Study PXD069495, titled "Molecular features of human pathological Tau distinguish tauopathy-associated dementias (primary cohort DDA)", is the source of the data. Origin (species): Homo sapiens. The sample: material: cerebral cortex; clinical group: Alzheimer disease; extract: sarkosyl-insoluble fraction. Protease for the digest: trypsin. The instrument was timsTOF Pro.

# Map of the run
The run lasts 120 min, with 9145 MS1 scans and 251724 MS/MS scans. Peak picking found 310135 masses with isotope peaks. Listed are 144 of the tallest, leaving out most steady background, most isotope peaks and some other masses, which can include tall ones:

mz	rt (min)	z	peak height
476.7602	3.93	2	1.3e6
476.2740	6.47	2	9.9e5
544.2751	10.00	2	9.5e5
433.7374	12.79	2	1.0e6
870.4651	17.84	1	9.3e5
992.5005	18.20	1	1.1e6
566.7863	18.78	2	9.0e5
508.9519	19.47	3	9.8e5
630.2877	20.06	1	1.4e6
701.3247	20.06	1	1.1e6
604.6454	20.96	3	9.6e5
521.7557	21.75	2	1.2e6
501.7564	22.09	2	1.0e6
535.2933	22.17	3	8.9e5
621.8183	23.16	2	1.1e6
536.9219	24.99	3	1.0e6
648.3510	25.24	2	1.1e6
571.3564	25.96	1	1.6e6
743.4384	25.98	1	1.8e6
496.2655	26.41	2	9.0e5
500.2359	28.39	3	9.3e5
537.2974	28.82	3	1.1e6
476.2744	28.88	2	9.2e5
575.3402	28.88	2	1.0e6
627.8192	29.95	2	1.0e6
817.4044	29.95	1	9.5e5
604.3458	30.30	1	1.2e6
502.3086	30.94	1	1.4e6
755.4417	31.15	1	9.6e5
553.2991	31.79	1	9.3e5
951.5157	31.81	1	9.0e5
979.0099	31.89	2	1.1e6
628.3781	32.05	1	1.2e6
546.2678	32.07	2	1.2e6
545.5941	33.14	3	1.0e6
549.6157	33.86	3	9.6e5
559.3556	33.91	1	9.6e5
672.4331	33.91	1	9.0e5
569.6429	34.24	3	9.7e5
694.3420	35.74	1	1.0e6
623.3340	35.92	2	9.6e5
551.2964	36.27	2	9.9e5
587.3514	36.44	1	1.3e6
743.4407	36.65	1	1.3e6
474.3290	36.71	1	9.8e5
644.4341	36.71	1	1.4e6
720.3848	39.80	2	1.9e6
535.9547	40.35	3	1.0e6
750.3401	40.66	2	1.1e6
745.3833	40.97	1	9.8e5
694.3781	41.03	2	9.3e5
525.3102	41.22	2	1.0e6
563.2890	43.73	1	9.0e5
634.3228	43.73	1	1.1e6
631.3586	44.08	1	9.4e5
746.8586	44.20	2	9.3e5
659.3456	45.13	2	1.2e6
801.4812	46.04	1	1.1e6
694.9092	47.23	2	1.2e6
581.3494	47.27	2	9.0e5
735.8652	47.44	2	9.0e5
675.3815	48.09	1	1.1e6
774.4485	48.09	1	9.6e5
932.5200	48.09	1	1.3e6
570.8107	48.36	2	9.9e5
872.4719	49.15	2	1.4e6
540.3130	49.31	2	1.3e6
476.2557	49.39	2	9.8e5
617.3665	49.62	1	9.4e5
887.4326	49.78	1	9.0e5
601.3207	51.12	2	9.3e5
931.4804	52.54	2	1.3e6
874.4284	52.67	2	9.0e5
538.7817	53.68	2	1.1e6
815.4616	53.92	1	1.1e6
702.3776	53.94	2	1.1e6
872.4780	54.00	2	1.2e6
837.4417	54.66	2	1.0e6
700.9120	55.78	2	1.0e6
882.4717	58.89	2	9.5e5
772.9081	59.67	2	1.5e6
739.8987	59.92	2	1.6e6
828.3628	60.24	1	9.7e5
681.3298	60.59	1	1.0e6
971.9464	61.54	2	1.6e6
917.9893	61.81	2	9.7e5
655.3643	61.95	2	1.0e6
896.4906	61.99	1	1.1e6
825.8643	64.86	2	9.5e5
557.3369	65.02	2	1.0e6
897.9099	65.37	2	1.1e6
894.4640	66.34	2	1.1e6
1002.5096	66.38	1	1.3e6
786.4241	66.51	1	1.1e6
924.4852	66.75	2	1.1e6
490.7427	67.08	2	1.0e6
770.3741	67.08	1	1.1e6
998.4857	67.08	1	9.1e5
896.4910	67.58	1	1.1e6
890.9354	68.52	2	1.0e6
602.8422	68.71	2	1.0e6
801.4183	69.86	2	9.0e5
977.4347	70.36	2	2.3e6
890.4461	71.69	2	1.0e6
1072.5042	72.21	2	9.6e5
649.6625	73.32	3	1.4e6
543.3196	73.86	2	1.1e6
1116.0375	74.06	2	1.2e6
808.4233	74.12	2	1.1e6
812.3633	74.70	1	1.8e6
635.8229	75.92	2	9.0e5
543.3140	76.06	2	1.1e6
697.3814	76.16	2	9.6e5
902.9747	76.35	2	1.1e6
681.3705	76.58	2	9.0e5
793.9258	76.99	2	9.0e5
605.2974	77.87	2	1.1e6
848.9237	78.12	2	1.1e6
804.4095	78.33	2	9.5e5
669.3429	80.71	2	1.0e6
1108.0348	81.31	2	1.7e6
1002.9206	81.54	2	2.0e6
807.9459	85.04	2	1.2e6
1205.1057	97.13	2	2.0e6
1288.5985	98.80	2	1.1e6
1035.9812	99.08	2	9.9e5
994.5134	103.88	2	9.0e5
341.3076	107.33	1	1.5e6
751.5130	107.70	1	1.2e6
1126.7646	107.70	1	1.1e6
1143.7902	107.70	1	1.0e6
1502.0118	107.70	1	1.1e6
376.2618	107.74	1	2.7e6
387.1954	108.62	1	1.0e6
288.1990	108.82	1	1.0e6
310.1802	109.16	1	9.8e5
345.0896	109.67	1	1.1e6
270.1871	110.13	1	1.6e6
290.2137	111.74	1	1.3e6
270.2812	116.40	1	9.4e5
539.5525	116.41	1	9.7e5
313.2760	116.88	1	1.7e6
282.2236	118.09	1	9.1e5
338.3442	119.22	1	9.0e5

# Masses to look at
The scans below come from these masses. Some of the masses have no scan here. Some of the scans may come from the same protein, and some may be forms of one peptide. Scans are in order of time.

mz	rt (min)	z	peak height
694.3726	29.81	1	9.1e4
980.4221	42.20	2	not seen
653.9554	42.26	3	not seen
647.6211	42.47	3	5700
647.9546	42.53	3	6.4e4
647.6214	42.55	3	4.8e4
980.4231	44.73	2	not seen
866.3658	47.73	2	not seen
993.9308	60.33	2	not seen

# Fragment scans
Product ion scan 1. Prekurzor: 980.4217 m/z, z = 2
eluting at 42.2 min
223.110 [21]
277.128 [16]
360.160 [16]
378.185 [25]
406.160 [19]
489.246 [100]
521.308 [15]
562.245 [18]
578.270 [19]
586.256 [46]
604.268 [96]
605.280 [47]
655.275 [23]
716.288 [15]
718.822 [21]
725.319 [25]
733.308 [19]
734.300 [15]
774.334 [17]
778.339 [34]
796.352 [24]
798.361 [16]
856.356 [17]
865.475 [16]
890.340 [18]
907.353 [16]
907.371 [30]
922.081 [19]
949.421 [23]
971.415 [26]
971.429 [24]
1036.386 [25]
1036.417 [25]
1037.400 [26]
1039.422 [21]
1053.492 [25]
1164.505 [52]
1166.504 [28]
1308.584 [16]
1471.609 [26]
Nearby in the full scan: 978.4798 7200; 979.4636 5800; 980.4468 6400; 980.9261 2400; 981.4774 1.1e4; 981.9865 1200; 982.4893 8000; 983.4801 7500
Candidates, best first:
1. FTFEEAAKEC(+71.04)EN(+0.98)QDAR, probability 98%
From: Versican core protein (VCAN, P13611)
Peaks accounted for:
378.19 b3-H2O
406.16 internal-FEE
489.25 y4
586.26 y5-H2O
604.27 y5
716.29 y6-NH3
725.32 b6
733.31 y6
778.34 b7-H2O
796.35 b7
856.36 y14^2
890.34 y7-NH3
907.35 y7
971.42 precursor-H2O^2
1036.39 y8
1053.49 b9
1164.51 y9
1471.61 b12

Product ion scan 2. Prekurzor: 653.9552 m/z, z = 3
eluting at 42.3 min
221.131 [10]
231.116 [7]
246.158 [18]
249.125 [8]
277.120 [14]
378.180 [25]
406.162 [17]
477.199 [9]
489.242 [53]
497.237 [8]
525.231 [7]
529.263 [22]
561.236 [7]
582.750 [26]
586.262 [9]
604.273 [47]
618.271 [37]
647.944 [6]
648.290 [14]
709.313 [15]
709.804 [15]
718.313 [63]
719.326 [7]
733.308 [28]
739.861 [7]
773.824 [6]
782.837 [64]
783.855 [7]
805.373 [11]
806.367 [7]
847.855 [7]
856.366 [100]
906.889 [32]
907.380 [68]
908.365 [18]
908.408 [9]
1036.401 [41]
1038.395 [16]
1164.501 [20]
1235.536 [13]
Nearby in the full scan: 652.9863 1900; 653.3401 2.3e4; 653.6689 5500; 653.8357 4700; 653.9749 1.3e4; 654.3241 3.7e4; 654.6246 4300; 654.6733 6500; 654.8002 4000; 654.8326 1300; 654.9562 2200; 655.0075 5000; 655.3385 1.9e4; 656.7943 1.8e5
Same neutral mass as scan 1, in a different charge state and at about the same time. Recurring here: scan 1's y4, y5, y6, y8, y9 and y14^2.
Candidates, best first:
1. FTFEEAAKEC(+71.04)EN(+0.98)QDAR, probability 98%
From: Versican core protein (VCAN, P13611)
Peaks accounted for:
221.13 a2
231.12 b2-H2O
246.16 y2
249.13 b2
277.12 internal-FE
378.18 b3-H2O
406.16 internal-FEE
477.20 internal-FEEA
489.24 y4
525.23 b4
561.24 internal-KEC(+71.04)E
582.75 y9^2
586.26 y5-H2O
604.27 y5
618.27 y10^2
647.94 precursor-H2O^3
709.31 y12-H2O^2
709.80 y12-NH3^2
718.31 y12^2
733.31 y6
773.82 y13-H2O^2
782.84 y13^2
847.86 y14-NH3^2
856.37 y14^2
906.89 y15^2
1036.40 y8
1164.50 y9
1235.54 y10

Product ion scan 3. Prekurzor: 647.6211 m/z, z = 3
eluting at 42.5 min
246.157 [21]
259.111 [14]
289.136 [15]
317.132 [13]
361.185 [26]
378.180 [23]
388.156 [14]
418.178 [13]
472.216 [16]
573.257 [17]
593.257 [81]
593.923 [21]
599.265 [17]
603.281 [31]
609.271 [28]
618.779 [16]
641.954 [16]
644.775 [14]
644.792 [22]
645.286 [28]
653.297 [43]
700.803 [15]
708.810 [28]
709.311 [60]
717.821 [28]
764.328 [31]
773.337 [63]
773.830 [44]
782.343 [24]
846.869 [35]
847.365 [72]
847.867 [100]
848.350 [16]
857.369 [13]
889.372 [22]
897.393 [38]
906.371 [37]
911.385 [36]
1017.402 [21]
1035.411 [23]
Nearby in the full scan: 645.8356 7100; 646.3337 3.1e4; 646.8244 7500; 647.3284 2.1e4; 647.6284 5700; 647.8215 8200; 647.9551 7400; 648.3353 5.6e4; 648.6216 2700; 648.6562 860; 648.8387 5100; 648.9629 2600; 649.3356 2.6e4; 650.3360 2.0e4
Candidates, best first:
1. FTFEE(-18.01)AAKEC(+71.04)ENQDAR, probability 45%
2. FTFE(-18.01)EAAKEC(+71.04)ENQDAR, probability 40%
From: Versican core protein (VCAN, P13611)
Peaks accounted for under the best match:
246.16 y2
361.19 y3
378.18 b3-H2O
472.22 y4-NH3
573.26 y9-H2O^2
603.28 y5
609.27 y10-NH3^2
641.95 precursor-NH3^3
644.78 y11-NH3^2
653.30 y11^2
708.81 y12^2
764.33 y13-H2O^2
773.34 y13^2
846.87 y14^2
848.35 b14^2
897.39 y15^2
906.37 y7
1017.40 y8-H2O
1035.41 y8

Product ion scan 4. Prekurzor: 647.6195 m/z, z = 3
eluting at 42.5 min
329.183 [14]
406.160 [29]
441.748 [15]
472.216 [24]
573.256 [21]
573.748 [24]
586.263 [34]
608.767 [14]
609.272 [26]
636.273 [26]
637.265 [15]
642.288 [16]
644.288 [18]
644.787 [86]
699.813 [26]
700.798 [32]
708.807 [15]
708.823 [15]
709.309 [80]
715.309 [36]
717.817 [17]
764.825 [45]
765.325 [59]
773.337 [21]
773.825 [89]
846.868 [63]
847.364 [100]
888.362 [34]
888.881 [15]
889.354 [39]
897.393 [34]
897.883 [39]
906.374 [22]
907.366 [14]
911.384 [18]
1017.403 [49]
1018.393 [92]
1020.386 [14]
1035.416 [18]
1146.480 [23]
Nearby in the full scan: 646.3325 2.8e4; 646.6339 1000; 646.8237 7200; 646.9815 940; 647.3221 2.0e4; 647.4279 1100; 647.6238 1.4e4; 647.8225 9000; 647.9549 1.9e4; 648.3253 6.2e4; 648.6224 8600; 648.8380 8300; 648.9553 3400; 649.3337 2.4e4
Candidates, best first:
1. FTFEEAAKE(-18.01)C(+71.04)ENQDAR, probability 25%
2. FTFEEAAKEC(+71.04)E(-18.01)NQDAR, probability 10%
From: Versican core protein (VCAN, P13611), if the peptide is right
Peaks accounted for under the best match:
406.16 internal-FEE
472.22 y4-NH3
573.26 y9^2
586.26 y5-NH3
608.77 y10^2
636.27 b5-H2O
644.29 y11^2
699.81 y12-H2O^2
708.81 y12^2
715.31 y6-NH3
717.82 b12-H2O^2
764.83 y13-NH3^2
765.33 y13-NH3^2 13C
773.34 y13^2
846.87 y14^2
847.36 y14^2 13C
888.36 y7-H2O
888.88 y15-NH3^2
889.35 y7-NH3
897.39 y15^2
906.37 y7
1017.40 y8

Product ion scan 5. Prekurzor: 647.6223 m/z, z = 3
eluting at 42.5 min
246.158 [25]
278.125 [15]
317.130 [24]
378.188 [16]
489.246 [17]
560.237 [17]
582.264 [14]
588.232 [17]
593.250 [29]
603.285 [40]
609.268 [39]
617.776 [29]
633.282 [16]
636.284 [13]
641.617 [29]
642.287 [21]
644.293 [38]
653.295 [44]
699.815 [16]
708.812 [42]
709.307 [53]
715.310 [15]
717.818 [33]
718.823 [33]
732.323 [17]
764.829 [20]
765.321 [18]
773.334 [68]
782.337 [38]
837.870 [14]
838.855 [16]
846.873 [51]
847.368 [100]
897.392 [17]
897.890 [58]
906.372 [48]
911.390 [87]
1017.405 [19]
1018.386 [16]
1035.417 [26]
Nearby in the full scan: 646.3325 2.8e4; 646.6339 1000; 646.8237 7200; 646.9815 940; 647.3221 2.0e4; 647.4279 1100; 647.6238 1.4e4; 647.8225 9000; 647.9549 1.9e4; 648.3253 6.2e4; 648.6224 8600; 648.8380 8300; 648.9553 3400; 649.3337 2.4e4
Candidates, best first: none found

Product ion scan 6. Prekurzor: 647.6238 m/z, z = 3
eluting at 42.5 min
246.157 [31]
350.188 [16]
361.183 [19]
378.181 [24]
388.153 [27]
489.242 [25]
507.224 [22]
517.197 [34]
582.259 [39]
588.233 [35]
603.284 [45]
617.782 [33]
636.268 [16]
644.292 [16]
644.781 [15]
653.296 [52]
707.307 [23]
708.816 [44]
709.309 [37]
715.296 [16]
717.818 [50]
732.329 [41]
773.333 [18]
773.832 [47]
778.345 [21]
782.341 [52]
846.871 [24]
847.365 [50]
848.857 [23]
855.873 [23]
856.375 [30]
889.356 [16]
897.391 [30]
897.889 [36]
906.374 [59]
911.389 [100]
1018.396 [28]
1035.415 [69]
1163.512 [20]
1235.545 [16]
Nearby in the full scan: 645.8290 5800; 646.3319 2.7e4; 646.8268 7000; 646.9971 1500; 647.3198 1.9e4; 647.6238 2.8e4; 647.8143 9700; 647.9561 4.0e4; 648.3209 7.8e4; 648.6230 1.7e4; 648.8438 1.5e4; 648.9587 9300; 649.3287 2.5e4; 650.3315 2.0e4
Against scan 2, the neutral mass is about 18.99 Da lighter. Recurring here: that scan's y2 and y4. Moved by the same mass, divided by the ion's charge: that scan's y15^2 to 897.39.
Candidates, best first:
1. FT(-18.01)FEEAAKEC(+71.04)ENQDAR, probability 55%
2. FTFE(-18.01)EAAKEC(+71.04)ENQDAR, probability 25%
3. FTFEE(-18.01)AAKEC(+71.04)ENQDAR, probability 10%
From: Versican core protein (VCAN, P13611)
Peaks accounted for under the best match:
246.16 y2
350.19 a3
361.18 y3
378.18 b3
489.24 y4
507.22 b4
582.26 y9^2
603.28 y5
617.78 y10^2
636.27 b5
644.29 y11-H2O^2
644.78 y11-NH3^2
653.30 y11^2
707.31 b6
708.82 y12-H2O^2
709.31 y12-NH3^2
715.30 y6-NH3
717.82 y12^2
732.33 y6
773.33 y13-H2O^2
773.83 y13-NH3^2
778.35 b7
782.34 y13^2
846.87 y14-H2O^2
847.37 y14-NH3^2
855.87 y14^2
856.38 y14^2 13C
897.39 y15^2
897.89 y15^2 13C
906.37 y7
1018.40 y8-NH3
1035.42 y8
1163.51 y9

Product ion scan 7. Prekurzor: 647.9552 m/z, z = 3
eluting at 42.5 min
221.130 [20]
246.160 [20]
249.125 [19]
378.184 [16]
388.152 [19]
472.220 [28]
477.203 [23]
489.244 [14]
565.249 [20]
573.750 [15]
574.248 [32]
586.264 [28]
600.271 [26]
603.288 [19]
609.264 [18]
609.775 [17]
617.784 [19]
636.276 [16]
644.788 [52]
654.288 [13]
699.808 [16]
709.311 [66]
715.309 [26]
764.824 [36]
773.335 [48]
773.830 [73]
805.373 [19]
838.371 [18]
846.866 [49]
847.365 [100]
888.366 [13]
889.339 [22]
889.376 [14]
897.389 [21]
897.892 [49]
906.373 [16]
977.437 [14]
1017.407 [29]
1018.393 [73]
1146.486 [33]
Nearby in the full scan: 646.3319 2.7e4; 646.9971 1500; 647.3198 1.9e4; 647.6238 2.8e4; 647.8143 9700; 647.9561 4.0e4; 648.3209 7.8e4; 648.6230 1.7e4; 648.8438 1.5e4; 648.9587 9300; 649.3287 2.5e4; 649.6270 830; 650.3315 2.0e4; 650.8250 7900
Candidates, best first: unassigned

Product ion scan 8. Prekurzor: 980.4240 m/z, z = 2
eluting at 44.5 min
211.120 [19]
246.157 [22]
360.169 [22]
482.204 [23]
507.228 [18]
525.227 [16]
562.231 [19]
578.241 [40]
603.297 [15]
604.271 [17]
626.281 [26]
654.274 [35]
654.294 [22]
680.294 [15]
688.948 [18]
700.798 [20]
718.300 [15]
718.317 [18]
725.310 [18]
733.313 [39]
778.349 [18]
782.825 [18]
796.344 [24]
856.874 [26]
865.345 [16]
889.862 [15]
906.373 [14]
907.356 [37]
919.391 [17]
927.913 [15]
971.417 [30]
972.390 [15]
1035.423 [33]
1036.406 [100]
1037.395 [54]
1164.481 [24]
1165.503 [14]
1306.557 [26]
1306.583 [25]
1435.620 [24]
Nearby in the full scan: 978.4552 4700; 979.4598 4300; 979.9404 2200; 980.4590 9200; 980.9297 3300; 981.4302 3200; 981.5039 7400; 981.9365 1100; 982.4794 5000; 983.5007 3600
The same precursor as scan 1, but 2 min later. Recurring here: scan 1's b6, b7, y5, y6, y7, y8 and y9.
Candidates, best first:
1. FTFEEAAKEC(+71.04)EN(+0.98)QDAR, probability 60%
2. FTFEEAAKEC(+71.04)ENQ(+0.98)DAR, probability 35%
From: Versican core protein (VCAN, P13611)
Peaks accounted for under the best match:
246.16 y2
507.23 b4-H2O
525.23 b4
604.27 y5
626.28 a5
654.27 b5
718.32 y12^2
725.31 b6
733.31 y6
778.35 b7-H2O
782.83 y13^2
796.34 b7
907.36 y7
971.42 precursor-H2O^2
1036.41 y8
1164.48 y9
1306.56 y11
1435.62 y12

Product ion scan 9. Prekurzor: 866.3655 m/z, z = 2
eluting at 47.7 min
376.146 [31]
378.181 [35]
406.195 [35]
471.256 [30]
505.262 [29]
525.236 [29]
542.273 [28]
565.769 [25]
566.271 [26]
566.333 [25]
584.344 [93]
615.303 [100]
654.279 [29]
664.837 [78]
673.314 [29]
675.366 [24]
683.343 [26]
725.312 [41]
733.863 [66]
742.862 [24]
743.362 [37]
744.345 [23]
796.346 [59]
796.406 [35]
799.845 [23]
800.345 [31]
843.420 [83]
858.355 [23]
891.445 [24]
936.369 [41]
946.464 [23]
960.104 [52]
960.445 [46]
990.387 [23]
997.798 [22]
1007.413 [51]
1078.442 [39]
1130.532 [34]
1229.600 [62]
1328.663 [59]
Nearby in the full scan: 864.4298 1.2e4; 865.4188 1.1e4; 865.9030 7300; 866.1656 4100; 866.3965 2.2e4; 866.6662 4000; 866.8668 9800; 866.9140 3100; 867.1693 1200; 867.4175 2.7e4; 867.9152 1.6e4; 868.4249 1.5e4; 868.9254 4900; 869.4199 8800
Against scan 1, the neutral mass is about 228.11 Da lighter. Shared peaks include scan 1's b6 and b7. Shifted by that mass: that scan's y5 to 376.15 (y3 here).
Candidates, best first:
1. FTFEEAAKEC(+71.04)ENQD, probability 90%
From: Versican core protein (VCAN, P13611)
Peaks accounted for:
376.15 y3
378.18 b3-H2O
525.24 b4
654.28 b5
725.31 b6
796.35 b7
799.85 b13^2
800.35 b13^2 13C
936.37 y7
990.39 y8-NH3
1007.41 y8
1078.44 y9

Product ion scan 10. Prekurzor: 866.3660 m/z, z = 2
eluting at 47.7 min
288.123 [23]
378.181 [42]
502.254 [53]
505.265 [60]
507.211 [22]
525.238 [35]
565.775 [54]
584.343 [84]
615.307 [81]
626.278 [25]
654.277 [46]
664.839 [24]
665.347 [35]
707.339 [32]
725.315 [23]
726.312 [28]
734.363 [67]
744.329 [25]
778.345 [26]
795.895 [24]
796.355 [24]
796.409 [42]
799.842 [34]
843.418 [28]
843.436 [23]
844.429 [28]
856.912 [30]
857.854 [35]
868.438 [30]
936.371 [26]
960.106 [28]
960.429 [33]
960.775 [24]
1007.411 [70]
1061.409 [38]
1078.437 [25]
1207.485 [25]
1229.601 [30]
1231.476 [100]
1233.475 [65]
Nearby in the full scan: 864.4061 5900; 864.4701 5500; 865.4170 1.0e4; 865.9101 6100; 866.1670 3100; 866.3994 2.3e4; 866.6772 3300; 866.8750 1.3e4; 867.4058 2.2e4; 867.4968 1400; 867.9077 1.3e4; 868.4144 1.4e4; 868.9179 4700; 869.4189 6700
Same precursor as scan 9 and at about the same time. Shared peaks include scan 9's b4, b5, b6, b7, b13^2, y7, y8 and y9.
Candidates, best first:
1. FTFEEAAKEC(+71.04)ENQD, probability 90%
From: Versican core protein (VCAN, P13611)
Peaks accounted for:
378.18 b3-H2O
507.21 internal-TFEE
525.24 b4
626.28 a5
654.28 b5
725.32 b6
778.35 b7-H2O
796.36 b7
799.84 b13^2
857.85 precursor-NH3^2
936.37 y7
1007.41 y8
1078.44 y9
1207.49 y10

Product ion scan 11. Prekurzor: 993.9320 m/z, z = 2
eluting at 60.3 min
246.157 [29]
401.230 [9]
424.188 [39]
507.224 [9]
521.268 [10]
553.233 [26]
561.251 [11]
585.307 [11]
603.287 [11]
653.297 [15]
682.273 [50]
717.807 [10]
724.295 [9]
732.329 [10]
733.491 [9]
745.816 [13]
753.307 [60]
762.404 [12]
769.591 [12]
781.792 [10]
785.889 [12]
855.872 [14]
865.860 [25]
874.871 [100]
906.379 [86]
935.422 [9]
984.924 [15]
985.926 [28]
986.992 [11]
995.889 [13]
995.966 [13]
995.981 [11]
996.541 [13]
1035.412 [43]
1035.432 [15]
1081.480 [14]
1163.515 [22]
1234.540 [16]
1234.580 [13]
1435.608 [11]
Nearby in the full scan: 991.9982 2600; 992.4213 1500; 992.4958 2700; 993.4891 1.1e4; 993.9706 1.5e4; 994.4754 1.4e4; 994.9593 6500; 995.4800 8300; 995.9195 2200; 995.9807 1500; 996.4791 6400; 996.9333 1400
Candidates, best first:
1. (+27.99)-FTFEEAAKEC(+71.04)ENQDAR, probability 90%
From: Versican core protein (VCAN, P13611)
Peaks accounted for:
246.16 y2
424.19 b3
553.23 b4
603.29 y5
653.30 y11^2
682.27 b5
717.81 y12^2
732.33 y6
753.31 b6
855.87 y14^2
906.38 y7
935.42 b8-NH3
984.92 precursor-H2O^2
1035.41 y8
1081.48 b9
1163.52 y9
1234.54 y10

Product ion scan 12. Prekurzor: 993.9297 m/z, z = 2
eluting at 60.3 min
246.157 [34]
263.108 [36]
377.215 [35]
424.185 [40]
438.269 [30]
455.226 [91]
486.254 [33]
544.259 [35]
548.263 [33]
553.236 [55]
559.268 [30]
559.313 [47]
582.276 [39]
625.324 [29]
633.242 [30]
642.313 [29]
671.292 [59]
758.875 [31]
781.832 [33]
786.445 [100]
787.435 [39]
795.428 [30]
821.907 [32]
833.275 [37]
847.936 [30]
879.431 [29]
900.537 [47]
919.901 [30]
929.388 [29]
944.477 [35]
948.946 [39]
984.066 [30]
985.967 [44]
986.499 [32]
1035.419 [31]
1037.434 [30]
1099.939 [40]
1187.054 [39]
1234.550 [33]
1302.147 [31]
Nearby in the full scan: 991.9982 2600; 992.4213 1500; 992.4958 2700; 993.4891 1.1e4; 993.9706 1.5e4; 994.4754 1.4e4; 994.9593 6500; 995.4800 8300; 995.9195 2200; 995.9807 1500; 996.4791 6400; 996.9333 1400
Candidates, best first:
1. (+27.99)-FTFEEAAKEC(+71.04)ENQDAR, probability 35%
From: Versican core protein (VCAN, P13611), if the peptide is right
Peaks accounted for:
246.16 y2
424.19 b3
553.24 b4
1035.42 y8
1234.55 y10

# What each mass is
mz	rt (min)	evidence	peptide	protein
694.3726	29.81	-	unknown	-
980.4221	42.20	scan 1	FTFEEAAKEC(+71.04)EN(+0.98)QDAR	VCAN
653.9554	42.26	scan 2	FTFEEAAKEC(+71.04)EN(+0.98)QDAR	VCAN
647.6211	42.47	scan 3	FTFEE(-18.01)AAKEC(+71.04)ENQDAR (site uncertain)	VCAN
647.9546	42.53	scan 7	unknown	-
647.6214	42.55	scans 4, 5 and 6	FT(-18.01)FEEAAKEC(+71.04)ENQDAR (site uncertain)	VCAN
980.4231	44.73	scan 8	FTFEEAAKEC(+71.04)EN(+0.98)QDAR (site uncertain)	VCAN
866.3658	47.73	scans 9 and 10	FTFEEAAKEC(+71.04)ENQD	VCAN
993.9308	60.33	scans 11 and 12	(+27.99)-FTFEEAAKEC(+71.04)ENQDAR	VCAN

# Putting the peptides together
- Scans 1, 2, 3, 6, 8, 9, 10 and 11: 2 peptides of Versican core protein (VCAN, P13611). These scans cover residues 261-276 of its 3396 residues. Scans 4 and 12 may belong here too.